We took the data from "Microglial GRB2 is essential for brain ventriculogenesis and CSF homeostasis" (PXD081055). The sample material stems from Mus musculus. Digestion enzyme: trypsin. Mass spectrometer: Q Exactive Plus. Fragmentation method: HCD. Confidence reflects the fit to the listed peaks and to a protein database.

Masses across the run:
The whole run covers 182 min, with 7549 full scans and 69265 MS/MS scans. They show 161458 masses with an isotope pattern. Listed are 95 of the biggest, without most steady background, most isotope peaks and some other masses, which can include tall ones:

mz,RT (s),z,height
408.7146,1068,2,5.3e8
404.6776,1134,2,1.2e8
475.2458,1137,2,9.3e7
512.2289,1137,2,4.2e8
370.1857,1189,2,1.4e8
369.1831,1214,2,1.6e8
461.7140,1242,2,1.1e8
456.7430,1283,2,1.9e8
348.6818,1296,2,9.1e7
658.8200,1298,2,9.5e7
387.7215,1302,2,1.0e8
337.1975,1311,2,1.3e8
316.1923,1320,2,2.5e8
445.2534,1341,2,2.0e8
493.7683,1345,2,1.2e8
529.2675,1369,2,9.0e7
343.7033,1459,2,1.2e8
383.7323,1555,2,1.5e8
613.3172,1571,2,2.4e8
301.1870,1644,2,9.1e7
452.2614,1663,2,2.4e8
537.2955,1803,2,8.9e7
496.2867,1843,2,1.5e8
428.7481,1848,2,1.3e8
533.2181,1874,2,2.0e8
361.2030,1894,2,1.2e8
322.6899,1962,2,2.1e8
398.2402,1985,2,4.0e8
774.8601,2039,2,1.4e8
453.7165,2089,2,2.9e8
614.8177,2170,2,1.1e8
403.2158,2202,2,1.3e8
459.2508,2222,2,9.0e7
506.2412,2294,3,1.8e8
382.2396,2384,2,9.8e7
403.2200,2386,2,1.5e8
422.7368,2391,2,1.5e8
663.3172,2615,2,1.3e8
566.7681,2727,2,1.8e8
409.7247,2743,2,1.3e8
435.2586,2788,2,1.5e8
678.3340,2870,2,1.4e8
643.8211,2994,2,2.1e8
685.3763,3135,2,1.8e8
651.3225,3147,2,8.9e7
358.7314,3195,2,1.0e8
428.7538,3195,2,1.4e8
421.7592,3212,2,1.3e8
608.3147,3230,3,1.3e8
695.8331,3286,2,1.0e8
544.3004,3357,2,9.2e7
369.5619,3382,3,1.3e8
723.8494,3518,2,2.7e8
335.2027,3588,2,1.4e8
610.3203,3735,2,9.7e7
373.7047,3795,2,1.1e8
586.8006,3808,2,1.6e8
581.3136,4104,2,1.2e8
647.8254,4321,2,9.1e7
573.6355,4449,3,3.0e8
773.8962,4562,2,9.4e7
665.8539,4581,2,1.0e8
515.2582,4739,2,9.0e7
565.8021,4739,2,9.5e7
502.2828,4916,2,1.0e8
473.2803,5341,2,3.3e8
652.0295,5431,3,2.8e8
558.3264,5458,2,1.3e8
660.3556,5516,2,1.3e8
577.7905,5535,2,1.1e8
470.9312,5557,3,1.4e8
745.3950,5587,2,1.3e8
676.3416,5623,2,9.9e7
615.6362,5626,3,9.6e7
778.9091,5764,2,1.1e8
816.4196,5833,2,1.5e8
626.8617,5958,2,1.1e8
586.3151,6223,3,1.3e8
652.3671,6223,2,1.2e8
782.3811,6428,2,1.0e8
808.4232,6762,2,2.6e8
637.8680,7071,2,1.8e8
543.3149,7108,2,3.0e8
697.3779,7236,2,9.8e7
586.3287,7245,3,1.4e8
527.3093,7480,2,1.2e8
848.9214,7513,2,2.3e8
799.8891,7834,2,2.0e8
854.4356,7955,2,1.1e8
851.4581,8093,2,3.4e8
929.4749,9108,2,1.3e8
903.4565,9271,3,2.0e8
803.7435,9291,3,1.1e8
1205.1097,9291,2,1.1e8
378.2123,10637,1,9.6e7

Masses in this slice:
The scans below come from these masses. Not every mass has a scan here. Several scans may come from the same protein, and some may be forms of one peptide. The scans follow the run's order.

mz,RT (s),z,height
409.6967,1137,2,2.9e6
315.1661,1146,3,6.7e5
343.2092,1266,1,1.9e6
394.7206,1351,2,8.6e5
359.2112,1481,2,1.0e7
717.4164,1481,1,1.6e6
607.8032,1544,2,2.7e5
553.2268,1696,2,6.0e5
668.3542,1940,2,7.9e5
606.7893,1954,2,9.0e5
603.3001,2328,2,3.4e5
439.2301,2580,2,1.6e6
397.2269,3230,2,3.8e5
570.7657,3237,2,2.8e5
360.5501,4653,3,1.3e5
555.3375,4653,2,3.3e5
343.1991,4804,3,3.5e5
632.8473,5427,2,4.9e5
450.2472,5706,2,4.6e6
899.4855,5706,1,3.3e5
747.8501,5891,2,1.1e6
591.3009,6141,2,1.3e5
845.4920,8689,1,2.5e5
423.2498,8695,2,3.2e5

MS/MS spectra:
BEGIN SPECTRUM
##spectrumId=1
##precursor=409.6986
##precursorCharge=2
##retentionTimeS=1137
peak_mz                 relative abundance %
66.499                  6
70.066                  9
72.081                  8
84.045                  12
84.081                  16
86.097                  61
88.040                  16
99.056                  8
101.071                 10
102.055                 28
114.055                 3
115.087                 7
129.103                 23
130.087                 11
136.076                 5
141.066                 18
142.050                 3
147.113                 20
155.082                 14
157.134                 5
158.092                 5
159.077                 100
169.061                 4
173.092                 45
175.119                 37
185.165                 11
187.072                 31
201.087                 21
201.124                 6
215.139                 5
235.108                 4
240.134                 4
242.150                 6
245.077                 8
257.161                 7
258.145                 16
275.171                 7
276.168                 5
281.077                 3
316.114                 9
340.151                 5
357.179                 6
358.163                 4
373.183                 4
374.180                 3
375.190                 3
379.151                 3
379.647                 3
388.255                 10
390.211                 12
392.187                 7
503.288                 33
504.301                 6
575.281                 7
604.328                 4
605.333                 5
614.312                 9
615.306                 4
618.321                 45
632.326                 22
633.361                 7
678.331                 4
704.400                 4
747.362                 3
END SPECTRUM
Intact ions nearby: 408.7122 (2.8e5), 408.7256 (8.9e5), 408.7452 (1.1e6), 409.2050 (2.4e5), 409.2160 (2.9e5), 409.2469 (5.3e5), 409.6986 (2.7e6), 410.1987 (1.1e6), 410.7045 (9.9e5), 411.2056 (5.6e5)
Candidate: DAEDLQK, 99%
Source protein: Apolipoprotein E (Apoe, P08226)
Peak labels:
84.045: immonium E-H2O
84.081: immonium K-NH3
86.097: immonium L/I
88.040: a1
101.071: immonium Q
102.055: immonium E
129.103: y1-H2O
130.087: y1-NH3
147.113: y1
159.077: a2
169.061: b2-H2O
173.092: internal AE-CO
187.072: b2
201.087: internal AE
242.150: internal LQ
245.077: internal ED
257.161: y2-H2O
258.145: y2-NH3
275.171: y2
316.114: b3
340.151: internal EDL-H2O
357.179: internal DLQ
358.163: internal EDL
388.255: y3
503.288: y4
614.312: y5-H2O
632.326: y5

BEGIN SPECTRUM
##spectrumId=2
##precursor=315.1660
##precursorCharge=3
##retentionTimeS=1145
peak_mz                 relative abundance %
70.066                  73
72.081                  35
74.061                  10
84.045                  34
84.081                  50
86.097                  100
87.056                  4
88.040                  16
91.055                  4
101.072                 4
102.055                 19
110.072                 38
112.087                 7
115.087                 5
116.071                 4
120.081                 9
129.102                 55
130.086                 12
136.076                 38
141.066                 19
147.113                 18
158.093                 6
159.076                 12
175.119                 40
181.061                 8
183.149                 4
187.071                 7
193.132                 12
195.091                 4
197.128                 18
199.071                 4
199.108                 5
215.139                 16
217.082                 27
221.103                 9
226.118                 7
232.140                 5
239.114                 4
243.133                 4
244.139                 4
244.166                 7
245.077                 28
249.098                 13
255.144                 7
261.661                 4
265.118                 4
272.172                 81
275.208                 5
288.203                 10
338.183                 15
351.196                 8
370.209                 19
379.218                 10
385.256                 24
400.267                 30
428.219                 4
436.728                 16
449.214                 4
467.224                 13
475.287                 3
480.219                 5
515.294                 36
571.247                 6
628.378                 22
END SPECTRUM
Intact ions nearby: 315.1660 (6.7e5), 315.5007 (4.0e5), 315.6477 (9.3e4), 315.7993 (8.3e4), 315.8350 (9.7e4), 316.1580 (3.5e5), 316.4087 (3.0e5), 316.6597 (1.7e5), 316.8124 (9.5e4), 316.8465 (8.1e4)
Candidate: ADELDKPR, 99%
Source protein: Craniofacial development protein 1 (Cfdp1, O88271)
Peak labels:
70.066: immonium P
84.045: immonium E-H2O
84.081: immonium K-NH3
86.097: immonium L/I
88.040: immonium D
102.055: immonium E
112.087: immonium R-NH3
158.093: y1-NH3
159.076: a2
175.119: y1
187.071: b2
215.139: internal EL-CO
217.082: internal DE-CO
243.133: internal EL
245.077: internal DE
255.144: y2-NH3
272.172: y2
370.209: y6-H2O 2+
379.218: y6 2+
400.267: y3
428.219: y7-NH3 2+
436.728: y7 2+
515.294: y4
628.378: y5

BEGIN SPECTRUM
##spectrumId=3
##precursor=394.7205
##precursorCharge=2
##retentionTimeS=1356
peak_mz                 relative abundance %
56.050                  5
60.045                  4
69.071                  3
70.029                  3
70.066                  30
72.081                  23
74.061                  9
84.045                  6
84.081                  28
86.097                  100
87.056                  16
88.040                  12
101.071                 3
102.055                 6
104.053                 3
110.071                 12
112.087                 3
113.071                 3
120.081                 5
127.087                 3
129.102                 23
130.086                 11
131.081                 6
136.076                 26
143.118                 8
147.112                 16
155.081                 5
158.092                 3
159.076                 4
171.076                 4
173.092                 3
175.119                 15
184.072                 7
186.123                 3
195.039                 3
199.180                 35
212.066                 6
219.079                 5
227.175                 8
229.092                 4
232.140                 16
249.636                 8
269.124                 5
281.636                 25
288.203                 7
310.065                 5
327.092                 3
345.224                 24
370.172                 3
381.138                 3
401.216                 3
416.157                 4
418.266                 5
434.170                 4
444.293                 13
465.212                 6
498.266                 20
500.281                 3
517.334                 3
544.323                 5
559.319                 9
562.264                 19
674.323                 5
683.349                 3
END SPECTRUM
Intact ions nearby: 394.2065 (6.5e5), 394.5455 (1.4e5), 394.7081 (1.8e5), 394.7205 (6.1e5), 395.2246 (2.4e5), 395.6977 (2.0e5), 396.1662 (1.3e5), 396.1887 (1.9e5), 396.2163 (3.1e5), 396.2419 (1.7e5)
Candidate: ILPGNM[Oxidation]K, 90%
Source protein: Alanine--tRNA ligase, cytoplasmic (Aars1, Q8BGQ7)
Peak labels:
70.066: immonium P
84.081: immonium K-NH3
86.097: immonium L/I
87.056: immonium N
104.053: immonium M
129.102: y1-H2O
130.086: y1-NH3
147.112: y1
199.180: a2
227.175: b2
249.636: y5-CH4SO 2+
269.124: internal PGN
281.636: y5 2+
401.216: y4-CH4SO
416.157: internal PGNM[Oxidation]
465.212: y4
498.266: y5-CH4SO
562.264: y5

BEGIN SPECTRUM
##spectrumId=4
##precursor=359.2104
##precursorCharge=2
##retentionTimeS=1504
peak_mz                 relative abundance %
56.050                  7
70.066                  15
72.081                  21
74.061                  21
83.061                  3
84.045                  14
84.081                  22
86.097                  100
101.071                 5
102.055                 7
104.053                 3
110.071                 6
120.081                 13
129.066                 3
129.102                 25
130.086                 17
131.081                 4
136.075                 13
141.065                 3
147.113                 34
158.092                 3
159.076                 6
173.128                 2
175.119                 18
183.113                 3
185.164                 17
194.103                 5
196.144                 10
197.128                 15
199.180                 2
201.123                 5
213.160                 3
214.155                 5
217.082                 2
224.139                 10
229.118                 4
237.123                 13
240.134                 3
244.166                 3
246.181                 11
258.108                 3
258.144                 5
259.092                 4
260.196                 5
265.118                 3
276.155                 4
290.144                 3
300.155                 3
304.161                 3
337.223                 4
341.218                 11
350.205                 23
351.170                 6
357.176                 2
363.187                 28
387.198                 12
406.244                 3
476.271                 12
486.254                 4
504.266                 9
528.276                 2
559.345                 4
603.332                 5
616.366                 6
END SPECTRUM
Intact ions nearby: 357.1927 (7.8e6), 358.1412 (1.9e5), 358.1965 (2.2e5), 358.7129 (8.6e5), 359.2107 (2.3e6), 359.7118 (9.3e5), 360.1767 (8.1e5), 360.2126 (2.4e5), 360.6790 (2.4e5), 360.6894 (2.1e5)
Candidate: TGAEVLK, 90%
Source protein: Protein rogdi homolog (Rogdi, Q3TDK6)
Peak labels:
72.081: immonium V
74.061: a1
84.045: immonium E-H2O
84.081: immonium K-NH3
86.097: immonium L/I
102.055: immonium E
129.102: y1-H2O
130.086: y1-NH3
131.081: a2
141.065: b2-H2O
147.113: y1
159.076: b2
258.108: internal GAE
260.196: y2
300.155: internal AEV
350.205: p-H2O 2+
357.176: internal GAEV
559.345: y5
616.366: y6

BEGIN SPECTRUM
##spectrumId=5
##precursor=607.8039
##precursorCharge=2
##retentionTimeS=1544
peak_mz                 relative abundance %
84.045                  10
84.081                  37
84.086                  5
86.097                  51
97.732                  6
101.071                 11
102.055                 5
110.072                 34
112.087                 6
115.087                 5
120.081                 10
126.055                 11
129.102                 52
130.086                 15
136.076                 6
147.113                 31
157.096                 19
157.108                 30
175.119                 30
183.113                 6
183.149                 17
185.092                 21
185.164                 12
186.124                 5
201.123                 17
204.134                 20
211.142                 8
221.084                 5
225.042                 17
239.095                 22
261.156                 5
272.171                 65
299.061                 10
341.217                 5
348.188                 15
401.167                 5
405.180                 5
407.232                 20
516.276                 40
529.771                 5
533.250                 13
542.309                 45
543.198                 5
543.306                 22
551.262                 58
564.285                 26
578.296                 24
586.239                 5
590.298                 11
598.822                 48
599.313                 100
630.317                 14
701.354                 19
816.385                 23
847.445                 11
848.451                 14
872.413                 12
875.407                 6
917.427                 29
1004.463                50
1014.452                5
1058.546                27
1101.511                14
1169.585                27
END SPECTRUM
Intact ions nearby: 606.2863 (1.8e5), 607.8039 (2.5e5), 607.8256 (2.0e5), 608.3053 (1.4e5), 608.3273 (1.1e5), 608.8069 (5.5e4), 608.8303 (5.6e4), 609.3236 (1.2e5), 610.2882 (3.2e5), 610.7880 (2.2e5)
Candidate: IPSTDANPASGGK, 99%
Source protein: Ras-related protein Rab-22A (Rab22a, P35285)
Peak labels:
84.081: immonium K-NH3
86.097: immonium L/I
129.102: y1-H2O
130.086: y1-NH3
147.113: y1
183.149: a2
186.124: y2-H2O
204.134: y2
211.142: b2
261.156: y3
348.188: y4
401.167: internal PSTD
516.276: y6
551.262: y12 2+
630.317: y7
701.354: y8
816.385: y9
917.427: y10
1004.463: y11
1101.511: y12

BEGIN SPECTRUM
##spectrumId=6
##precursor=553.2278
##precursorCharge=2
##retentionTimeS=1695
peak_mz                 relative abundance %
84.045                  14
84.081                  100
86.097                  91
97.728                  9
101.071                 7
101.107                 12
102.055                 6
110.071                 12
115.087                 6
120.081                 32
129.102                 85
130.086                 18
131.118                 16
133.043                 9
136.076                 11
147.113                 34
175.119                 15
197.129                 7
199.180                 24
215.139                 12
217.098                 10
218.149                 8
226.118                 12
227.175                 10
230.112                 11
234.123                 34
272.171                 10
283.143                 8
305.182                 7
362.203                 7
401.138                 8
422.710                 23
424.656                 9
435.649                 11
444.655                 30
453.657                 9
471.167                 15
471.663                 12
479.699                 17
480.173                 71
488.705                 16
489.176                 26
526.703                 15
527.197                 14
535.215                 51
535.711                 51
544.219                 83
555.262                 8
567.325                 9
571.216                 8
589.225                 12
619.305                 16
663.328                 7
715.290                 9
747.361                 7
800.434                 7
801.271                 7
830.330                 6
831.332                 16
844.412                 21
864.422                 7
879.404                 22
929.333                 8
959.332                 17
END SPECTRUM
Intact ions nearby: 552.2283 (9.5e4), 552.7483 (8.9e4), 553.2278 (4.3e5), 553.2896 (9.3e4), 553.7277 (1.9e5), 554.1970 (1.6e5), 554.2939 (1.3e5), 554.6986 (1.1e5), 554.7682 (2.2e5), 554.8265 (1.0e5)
Candidate: unidentified

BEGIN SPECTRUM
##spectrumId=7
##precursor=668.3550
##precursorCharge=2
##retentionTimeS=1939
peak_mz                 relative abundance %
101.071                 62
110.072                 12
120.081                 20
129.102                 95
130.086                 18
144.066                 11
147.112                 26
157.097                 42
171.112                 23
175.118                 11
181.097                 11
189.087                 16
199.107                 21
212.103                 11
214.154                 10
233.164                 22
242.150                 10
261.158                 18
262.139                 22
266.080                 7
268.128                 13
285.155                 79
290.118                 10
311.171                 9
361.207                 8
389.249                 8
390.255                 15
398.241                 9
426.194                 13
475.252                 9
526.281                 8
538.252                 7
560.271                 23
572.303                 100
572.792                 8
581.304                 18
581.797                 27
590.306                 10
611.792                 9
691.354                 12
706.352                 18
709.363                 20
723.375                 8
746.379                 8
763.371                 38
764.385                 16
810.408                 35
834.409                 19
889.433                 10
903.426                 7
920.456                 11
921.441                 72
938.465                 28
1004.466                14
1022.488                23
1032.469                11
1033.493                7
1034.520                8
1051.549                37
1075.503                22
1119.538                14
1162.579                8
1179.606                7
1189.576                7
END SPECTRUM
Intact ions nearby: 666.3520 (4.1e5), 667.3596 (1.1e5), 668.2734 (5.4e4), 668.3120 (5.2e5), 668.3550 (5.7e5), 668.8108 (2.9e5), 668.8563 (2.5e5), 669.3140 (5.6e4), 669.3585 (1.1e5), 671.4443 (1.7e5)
Candidate: GVQLQTHPNVDK, 99%
Source protein: Coatomer subunit delta (Arcn1, Q5XJY5)
Peak labels:
101.071: immonium Q
110.072: immonium H
129.102: a2
130.086: y1-NH3
147.112: y1
157.097: b2
212.103: internal PN
214.154: internal QL-CO
242.150: internal QL
262.139: y2
268.128: b3-NH3
285.155: b3
311.171: internal PNV
361.207: y3
398.241: b4
426.194: internal PNVD
475.252: y4
526.281: y9 2+
572.303: y5
581.304: y10-H2O 2+
581.797: y10-NH3 2+
590.306: y10 2+
691.354: y6-H2O
709.363: y6
810.408: y7
920.456: y8-H2O
921.441: y8-NH3
938.465: y8
1034.520: y9-NH3
1051.549: y9
1162.579: y10-NH3
1179.606: y10

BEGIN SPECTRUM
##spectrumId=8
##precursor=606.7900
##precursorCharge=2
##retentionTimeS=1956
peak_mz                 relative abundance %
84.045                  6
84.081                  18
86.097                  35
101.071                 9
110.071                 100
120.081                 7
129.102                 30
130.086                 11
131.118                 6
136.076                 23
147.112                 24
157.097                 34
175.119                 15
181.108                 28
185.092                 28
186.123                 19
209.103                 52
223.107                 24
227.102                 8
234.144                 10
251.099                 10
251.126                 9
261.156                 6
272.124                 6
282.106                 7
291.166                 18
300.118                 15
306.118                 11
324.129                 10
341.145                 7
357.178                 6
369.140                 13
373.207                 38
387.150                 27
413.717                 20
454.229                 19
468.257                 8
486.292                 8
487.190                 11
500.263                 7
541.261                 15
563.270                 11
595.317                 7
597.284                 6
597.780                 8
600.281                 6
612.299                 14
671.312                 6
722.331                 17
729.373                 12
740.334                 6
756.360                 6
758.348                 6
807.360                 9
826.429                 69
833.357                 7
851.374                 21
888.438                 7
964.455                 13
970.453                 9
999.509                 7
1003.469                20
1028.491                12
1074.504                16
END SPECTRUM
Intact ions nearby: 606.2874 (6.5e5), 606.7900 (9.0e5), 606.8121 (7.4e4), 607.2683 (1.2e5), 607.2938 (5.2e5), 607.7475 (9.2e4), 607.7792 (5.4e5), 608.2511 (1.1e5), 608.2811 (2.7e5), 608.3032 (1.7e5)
Candidate: SPSDPGGELPEK, 99%
Source protein: Calmodulin-regulated spectrin-associated protein 1 (Camsap1, A2AHC3)
Peak labels:
84.045: immonium E-H2O
84.081: immonium K-NH3
86.097: immonium L/I
129.102: y1-H2O
130.086: y1-NH3
147.112: y1
157.097: a2
185.092: b2
272.124: b3
282.106: internal PSD-H2O
300.118: internal PSD
341.145: internal PGGE
357.178: internal GGEL
369.140: b4-H2O
373.207: y3
387.150: b4
413.717: y8 2+
486.292: y4
563.270: y11 2+
597.780: p-H2O 2+
729.373: y7
826.429: y8
1028.491: y10
Likely interfering peptide: HADYIASYGSK, 2+, precursor 606.29. Ions: b2 209.103, y2 234.144, y3 291.166, b3 324.129, y4 454.229, b4 487.190, y5 541.261, y6 612.299, b6 671.312, b7 758.348, y8 888.438, y9 1003.469, y10 1074.504

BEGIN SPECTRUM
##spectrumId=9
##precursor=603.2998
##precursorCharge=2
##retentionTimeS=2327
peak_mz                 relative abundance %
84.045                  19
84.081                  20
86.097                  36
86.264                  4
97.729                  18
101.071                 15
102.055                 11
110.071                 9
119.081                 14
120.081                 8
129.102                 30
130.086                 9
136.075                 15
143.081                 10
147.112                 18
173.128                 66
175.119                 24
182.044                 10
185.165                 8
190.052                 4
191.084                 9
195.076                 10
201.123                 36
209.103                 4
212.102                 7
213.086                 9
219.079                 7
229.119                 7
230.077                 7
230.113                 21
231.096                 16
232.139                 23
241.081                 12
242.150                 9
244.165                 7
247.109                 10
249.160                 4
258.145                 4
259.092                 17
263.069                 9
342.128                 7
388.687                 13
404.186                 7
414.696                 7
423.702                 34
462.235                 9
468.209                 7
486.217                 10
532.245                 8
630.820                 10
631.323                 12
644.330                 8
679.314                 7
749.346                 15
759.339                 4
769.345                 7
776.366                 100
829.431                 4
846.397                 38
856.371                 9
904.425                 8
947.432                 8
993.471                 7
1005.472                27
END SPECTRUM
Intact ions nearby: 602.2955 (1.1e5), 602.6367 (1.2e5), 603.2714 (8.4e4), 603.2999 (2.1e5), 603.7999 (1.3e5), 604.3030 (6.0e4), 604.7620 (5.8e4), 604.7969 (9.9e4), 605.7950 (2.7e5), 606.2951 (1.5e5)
Candidate: TVTQPFQGDGR, 99%
Source protein: Thrombospondin type-1 domain-containing protein 7A (Thsd7a, Q69ZU6)
Peak labels:
84.045: immonium Q-NH3
101.071: immonium Q
120.081: immonium F
173.128: a2
175.119: y1
201.123: b2
230.077: internal GDG
232.139: y2
388.687: y7 2+
404.186: y4
532.245: y5
679.314: y6
759.339: y7-NH3
776.366: y7
904.425: y8
1005.472: y9

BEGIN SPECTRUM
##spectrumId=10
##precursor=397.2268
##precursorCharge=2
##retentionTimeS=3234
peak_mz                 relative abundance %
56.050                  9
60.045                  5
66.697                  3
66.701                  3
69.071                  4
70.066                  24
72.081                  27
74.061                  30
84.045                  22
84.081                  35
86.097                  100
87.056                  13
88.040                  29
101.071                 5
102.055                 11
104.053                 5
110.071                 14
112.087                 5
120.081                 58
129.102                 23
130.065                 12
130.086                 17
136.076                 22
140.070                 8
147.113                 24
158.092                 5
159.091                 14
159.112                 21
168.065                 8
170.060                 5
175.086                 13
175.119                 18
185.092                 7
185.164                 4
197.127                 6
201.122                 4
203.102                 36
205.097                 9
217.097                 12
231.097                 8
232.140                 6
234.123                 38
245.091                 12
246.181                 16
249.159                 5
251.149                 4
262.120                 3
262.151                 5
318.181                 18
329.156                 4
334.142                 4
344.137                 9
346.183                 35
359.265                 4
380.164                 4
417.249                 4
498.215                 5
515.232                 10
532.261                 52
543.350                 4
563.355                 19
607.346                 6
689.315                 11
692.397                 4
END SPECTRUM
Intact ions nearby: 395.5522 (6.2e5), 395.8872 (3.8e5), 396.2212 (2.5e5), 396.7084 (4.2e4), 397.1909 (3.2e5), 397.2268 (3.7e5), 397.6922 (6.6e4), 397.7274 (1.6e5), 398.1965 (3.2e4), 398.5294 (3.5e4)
Candidate: TEGFLVK, 95%
Source protein: Calmodulin-regulated spectrin-associated protein 1 (Camsap1, A2AHC3)
Peak labels:
72.081: immonium V
74.061: a1
84.045: immonium E-H2O
84.081: immonium K-NH3
86.097: immonium L/I
102.055: immonium E
120.081: immonium F
129.102: y1-H2O
130.086: y1-NH3
147.113: y1
203.102: a2
231.097: b2
246.181: y2
318.181: internal GFL
334.142: internal EGF
359.265: y3
417.249: internal GFLV
563.355: y5
692.397: y6

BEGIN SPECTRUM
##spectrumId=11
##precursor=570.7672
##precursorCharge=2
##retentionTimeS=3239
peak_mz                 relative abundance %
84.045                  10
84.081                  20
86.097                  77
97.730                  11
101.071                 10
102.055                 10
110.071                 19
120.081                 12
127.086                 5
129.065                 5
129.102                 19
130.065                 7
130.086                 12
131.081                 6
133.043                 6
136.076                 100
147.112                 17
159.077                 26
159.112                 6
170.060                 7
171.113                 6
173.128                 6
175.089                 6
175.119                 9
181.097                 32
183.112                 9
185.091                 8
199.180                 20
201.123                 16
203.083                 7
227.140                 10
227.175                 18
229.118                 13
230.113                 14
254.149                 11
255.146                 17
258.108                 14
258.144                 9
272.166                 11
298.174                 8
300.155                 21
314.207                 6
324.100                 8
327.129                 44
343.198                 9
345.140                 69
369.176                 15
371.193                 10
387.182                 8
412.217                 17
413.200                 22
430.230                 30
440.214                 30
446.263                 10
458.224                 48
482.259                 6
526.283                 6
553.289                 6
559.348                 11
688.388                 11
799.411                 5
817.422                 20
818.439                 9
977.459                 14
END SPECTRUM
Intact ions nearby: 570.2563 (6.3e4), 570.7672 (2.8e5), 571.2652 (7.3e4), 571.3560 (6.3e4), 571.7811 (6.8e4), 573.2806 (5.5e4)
Candidate: YC[Carbamidomethyl]EELGLEK, 99%
Source protein: Thrombospondin type-1 domain-containing protein 7A (Thsd7a, Q69ZU6)
Peak labels:
84.045: immonium E-H2O
84.081: immonium K-NH3
86.097: immonium L/I
102.055: immonium E
129.102: y1-H2O
130.086: y1-NH3
133.043: immonium C(cam)
136.076: immonium Y
147.112: y1
258.144: y2-H2O
300.155: internal ELG
324.100: b2
446.263: y4
559.348: y5
688.388: y6
799.411: y7-H2O
817.422: y7
977.459: y8

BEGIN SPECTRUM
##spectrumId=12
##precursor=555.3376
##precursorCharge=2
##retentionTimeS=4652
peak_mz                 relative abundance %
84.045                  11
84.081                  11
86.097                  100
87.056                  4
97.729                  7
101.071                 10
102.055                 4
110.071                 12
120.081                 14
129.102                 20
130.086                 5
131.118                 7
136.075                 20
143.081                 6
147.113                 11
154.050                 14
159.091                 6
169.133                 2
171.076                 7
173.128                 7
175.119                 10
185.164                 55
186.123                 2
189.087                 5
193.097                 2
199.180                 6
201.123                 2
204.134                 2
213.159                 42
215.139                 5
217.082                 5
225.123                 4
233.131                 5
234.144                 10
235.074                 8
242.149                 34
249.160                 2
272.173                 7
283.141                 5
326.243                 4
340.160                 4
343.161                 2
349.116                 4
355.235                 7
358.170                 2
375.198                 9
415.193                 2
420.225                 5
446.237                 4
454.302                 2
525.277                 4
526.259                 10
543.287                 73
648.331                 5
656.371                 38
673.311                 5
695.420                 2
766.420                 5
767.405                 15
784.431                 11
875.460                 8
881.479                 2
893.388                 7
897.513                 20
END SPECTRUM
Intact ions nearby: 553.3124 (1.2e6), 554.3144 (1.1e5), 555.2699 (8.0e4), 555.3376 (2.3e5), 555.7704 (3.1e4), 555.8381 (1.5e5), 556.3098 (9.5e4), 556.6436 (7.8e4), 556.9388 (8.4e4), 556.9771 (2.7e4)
Candidate: VIIQLPANGGK, 99%
Source protein: Thrombospondin type-1 domain-containing protein 7A (Thsd7a, Q69ZU6)
Peak labels:
84.045: immonium Q-NH3
84.081: immonium K-NH3
86.097: immonium L/I
87.056: immonium N
101.071: immonium Q
129.102: y1-H2O
130.086: y1-NH3
147.113: y1
185.164: a2
186.123: y2-H2O
204.134: y2
213.159: b2
242.149: internal IQ
283.141: internal PAN
326.243: b3
340.160: internal PANG
355.235: internal IIQ
358.170: y4-NH3
375.198: y4
446.237: y5
454.302: b4
526.259: y6-NH3
543.287: y6
656.371: y7
767.405: y8-NH3
784.431: y8
897.513: y9

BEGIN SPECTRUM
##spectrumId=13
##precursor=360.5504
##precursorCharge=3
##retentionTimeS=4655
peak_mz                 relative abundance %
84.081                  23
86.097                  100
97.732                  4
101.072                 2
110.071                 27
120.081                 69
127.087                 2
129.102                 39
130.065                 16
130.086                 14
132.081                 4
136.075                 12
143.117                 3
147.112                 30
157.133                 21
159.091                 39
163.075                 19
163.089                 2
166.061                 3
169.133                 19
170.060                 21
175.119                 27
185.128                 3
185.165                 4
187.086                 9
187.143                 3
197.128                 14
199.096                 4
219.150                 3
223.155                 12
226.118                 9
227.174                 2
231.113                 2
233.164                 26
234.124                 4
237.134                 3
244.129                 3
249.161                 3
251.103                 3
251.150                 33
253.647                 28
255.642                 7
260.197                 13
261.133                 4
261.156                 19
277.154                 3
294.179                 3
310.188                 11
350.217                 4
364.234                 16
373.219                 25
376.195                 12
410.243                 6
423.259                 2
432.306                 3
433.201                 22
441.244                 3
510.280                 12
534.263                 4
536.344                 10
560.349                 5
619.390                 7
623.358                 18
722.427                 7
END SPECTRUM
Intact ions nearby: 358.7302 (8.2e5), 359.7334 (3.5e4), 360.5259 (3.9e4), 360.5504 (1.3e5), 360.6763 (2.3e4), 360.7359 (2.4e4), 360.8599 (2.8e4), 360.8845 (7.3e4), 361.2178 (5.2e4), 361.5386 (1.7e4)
Candidate: LFPVLHPTR, 99%
Source protein: L-fucose kinase (Fcsk, Q7TMC8)
Peak labels:
86.097: immonium L/I
110.071: immonium H
120.081: immonium F
175.119: y1
233.164: a2
255.642: y4 2+
261.156: b2
350.217: internal VLH
373.219: y3
410.243: y7 2+
510.280: y4
623.358: y5
722.427: y6

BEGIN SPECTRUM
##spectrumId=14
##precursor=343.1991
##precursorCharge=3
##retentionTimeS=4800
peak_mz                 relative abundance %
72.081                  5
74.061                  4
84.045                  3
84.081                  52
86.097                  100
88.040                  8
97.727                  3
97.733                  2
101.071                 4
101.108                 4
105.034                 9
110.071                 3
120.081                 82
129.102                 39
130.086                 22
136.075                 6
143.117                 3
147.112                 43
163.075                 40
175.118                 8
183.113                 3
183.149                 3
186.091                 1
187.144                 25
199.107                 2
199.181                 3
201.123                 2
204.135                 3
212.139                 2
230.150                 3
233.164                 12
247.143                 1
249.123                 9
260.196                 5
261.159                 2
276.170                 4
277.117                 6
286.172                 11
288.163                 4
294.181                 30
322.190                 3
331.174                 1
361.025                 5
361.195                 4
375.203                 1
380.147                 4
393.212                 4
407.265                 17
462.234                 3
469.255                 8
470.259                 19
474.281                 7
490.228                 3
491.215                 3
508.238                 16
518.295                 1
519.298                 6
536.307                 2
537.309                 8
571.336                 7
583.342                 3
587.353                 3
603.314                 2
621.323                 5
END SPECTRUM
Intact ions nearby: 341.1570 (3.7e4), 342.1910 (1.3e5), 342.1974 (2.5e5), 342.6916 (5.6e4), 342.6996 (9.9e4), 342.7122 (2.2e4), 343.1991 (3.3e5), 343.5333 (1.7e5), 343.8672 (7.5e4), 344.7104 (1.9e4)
Candidate: KTYDLLFK, 99%
Source protein: Ras-related protein Rab-10 (Rab10, P61027)
Peak labels:
74.061: y1 2+
84.081: immonium K-NH3
86.097: immonium L/I
88.040: immonium D
101.108: a1
120.081: immonium F
129.102: y1-H2O
130.086: y1-NH3
136.075: immonium Y
147.112: y1
204.135: y3 2+
212.139: b2-H2O
230.150: b2
233.164: internal LF-CO
261.159: internal LF
276.170: y2-H2O
294.181: y2
375.203: b3-H2O
380.147: internal TYD
393.212: b3
407.265: y3
490.228: b4-H2O
491.215: b4-NH3
508.238: b4
603.314: b5-H2O
621.323: b5

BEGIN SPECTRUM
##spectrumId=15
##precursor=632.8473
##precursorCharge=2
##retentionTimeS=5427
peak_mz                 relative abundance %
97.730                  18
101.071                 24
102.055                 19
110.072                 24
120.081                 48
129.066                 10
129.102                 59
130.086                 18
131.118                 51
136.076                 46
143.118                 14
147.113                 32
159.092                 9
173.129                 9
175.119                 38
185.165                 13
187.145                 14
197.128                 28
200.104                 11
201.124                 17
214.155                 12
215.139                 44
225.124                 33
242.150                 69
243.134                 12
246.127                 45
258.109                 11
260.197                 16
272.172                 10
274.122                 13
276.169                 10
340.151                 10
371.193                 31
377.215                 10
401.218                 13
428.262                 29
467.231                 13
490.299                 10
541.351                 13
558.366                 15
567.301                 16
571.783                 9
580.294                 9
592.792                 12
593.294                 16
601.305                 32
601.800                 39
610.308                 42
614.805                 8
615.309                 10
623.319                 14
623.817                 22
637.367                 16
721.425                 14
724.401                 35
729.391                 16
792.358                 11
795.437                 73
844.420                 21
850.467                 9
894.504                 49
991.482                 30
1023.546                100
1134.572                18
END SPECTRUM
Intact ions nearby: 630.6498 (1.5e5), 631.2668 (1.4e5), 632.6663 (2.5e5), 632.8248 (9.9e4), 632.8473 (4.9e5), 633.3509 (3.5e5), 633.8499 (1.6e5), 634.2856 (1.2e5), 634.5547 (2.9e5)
Candidate: LQEVASFITTR, 99%
Source protein: Thiamine-triphosphatase (Thtpa, Q8JZL3)
Peak labels:
101.071: immonium Q
102.055: immonium E
120.081: immonium F
175.119: y1
214.155: a2
225.124: b2-NH3
242.150: b2
276.169: y2
371.193: b3
377.215: y3
490.299: y4
567.301: y10-H2O 2+
637.367: y5
724.401: y6
795.437: y7
894.504: y8
1023.546: y9
1134.572: y10-NH3
Likely interfering peptide: C[Carbamidomethyl]LFDSLQPER, 2+, precursor 632.81. Ions: b2 274.122, y3 401.218, y6 729.391, y7 844.420, y8 991.482

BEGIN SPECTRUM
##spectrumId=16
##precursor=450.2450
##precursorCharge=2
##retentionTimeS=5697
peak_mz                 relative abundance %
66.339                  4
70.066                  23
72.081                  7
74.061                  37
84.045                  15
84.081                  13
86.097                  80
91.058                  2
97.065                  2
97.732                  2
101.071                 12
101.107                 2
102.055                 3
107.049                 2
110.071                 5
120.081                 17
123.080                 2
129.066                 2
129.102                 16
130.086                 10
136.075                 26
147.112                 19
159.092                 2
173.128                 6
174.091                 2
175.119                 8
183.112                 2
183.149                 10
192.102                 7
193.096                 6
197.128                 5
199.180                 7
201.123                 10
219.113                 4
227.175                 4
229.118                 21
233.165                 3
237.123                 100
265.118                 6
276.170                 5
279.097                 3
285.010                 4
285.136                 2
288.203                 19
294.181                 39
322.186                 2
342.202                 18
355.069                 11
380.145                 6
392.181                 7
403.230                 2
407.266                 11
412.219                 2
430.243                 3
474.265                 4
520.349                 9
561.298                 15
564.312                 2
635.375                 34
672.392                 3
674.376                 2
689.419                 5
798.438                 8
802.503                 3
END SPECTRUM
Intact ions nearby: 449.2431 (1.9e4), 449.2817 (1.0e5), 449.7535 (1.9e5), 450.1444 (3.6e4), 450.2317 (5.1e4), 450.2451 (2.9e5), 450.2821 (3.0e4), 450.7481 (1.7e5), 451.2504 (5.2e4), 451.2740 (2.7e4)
Relative to scan 14, the neutral mass is about 128.10 Da lighter. The peaks in common include scan 14's y1, y2 and y3. Shifted by that mass: that scan's b3 to 265.118 (b2 here), b4 to 380.145 (b3 here).
Candidate: TYDLLFK, 90%
Source protein: Ras-related protein Rab-10 (Rab10, P61027)
Peak labels:
74.061: a1
84.081: immonium K-NH3
86.097: immonium L/I
101.107: immonium K
120.081: immonium F
129.102: y1-H2O
130.086: y1-NH3
136.075: immonium Y
147.112: y1
199.180: internal LL-CO
201.123: internal DL-CO
227.175: internal LL
229.118: internal DL
237.123: a2
265.118: b2
276.170: y2-H2O
279.097: internal YD
294.181: y2
342.202: internal DLL
380.145: b3
392.181: internal YDL
407.266: y3
520.349: y4
635.375: y5
798.438: y6

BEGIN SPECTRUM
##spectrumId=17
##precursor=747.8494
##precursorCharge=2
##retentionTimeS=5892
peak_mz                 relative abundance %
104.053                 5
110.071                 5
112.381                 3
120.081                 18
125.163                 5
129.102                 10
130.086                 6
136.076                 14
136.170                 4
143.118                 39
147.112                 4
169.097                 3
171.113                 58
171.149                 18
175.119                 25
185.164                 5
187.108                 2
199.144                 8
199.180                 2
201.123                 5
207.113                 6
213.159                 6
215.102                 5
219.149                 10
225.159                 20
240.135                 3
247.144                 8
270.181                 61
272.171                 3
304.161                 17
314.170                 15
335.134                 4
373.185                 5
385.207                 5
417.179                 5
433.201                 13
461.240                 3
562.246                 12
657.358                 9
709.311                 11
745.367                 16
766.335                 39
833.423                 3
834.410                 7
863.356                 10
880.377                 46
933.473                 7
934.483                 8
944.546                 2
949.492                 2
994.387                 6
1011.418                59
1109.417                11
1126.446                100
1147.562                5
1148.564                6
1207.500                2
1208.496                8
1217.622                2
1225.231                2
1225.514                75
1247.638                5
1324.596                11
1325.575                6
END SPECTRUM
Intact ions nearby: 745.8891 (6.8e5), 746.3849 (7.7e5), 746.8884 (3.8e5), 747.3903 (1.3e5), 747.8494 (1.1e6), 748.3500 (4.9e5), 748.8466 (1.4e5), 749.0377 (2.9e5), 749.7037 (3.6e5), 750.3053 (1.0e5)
Candidate: GLVVDMNGFEEER, 99%
Source protein: Alanine--tRNA ligase, cytoplasmic (Aars1, Q8BGQ7)
Peak labels:
104.053: immonium M
120.081: immonium F
143.118: a2
171.113: b2
171.149: internal VV-CO
175.119: y1
185.164: internal LV-CO
187.108: internal VD-CO
199.144: internal VV
213.159: internal LV
215.102: internal VD
270.181: b3
304.161: y2
314.170: internal VVD
433.201: y3
562.246: y4
709.311: y5
766.335: y6
863.356: y7-NH3
880.377: y7
994.387: y8-NH3
1011.418: y8
1109.417: y9-NH3
1126.446: y9
1207.500: y10-H2O
1208.496: y10-NH3
1225.514: y10

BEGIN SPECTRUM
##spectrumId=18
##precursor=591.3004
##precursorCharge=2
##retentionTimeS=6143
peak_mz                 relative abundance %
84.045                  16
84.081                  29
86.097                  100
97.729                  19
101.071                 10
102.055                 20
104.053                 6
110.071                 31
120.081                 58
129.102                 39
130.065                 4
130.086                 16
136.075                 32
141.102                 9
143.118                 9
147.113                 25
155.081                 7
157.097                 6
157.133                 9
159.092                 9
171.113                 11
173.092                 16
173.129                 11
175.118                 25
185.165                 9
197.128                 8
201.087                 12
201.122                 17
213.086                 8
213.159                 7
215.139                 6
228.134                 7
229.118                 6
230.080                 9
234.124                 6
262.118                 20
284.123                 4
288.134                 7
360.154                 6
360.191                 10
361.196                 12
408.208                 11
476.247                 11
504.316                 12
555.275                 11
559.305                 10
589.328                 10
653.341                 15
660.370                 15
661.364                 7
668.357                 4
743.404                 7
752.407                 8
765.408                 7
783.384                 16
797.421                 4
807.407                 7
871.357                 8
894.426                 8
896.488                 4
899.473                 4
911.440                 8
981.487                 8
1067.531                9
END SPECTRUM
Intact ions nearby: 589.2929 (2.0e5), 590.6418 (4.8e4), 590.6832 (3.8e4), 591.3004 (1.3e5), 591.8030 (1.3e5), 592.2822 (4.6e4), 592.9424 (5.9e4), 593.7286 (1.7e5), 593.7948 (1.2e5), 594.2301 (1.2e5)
Candidate: FNLM[Oxidation]AIVSDR, 99%
Source protein: Ubiquitin carboxyl-terminal hydrolase isozyme L5 (Uchl5, Q9WUP7)
Peak labels:
86.097: immonium L/I
104.053: immonium M
120.081: immonium F
175.118: y1
234.124: a2
262.118: b2
360.154: y3-NH3
476.247: y4
559.305: p-CH4SO 2+
589.328: y5
660.370: y6
743.404: y7-CH4SO
807.407: y7
Likely interfering peptide: APDFVFYAPR, 2+, precursor 591.80. Ions: b3 284.123, y5 653.341, y6 752.407, y7 899.473

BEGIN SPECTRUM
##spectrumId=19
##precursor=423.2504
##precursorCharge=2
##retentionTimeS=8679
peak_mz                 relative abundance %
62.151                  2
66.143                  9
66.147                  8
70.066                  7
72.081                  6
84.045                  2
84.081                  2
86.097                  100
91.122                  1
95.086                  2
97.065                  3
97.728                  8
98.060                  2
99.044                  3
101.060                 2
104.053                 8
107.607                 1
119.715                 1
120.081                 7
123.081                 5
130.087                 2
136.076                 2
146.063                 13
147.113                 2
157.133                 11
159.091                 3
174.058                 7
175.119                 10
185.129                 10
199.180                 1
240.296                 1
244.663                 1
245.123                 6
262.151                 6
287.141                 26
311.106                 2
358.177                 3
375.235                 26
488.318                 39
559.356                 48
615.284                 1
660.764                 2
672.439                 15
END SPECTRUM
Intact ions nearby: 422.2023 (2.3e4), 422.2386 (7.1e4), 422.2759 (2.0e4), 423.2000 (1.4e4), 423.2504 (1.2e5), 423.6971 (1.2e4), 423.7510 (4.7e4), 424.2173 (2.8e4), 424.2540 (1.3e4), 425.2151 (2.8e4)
Candidate: [Acetyl]-MLALISR, 99%
Source protein: ADP-ribosylation factor-like protein 8B (Arl8b, Q9CQW2)
Peak labels:
86.097: immonium L/I
104.053: immonium M
146.063: a1
157.133: internal LA-CO
174.058: b1
175.119: y1
185.129: internal LA
244.663: y4 2+
245.123: y2-NH3
262.151: y2
287.141: b2
358.177: b3
375.235: y3
488.318: y4
559.356: y5
672.439: y6

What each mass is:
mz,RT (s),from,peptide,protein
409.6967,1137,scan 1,DAEDLQK,Apoe
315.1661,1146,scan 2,ADELDKPR,Cfdp1
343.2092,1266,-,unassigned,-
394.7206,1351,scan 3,ILPGNM[Oxidation]K,Aars1
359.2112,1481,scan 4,TGAEVLK,Rogdi
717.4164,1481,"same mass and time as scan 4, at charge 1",TGAEVLK,Rogdi
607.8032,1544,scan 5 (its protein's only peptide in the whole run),IPSTDANPASGGK,Rab22a (rests on one peptide)
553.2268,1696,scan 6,unassigned,-
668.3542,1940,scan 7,GVQLQTHPNVDK,Arcn1
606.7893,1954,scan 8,SPSDPGGELPEK,Camsap1
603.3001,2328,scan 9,TVTQPFQGDGR,Thsd7a
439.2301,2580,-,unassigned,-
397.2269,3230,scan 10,TEGFLVK,Camsap1
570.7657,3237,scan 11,YC[Carbamidomethyl]EELGLEK,Thsd7a
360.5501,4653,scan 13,LFPVLHPTR,Fcsk
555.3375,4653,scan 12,VIIQLPANGGK,Thsd7a
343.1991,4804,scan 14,KTYDLLFK,Rab10
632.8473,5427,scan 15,LQEVASFITTR,Thtpa
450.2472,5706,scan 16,TYDLLFK,Rab10
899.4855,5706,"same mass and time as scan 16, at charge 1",TYDLLFK,Rab10
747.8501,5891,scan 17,GLVVDMNGFEEER,Aars1
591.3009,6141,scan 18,FNLM[Oxidation]AIVSDR,Uchl5
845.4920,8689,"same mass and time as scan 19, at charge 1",[Acetyl]-MLALISR,Arl8b
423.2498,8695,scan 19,[Acetyl]-MLALISR,Arl8b

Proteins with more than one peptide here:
- Scans 3 and 17: 2 peptides of Alanine--tRNA ligase, cytoplasmic (Aars1, Q8BGQ7). These scans cover residues 166-172 and 433-445 of its 968 residues.
- Scans 8 and 10: 2 peptides of Calmodulin-regulated spectrin-associated protein 1 (Camsap1, A2AHC3). These scans cover residues 951-957 and 1133-1144 of its 1581 residues.
- Scans 9, 11 and 12: 3 peptides of Thrombospondin type-1 domain-containing protein 7A (Thsd7a, Q69ZU6). These scans cover residues 791-801, 1251-1259 and 1301-1311 of its 1645 residues.
- Scans 14 and 16: 2 peptides of Ras-related protein Rab-10 (Rab10, P61027). These scans cover residues 4-11 of its 200 residues.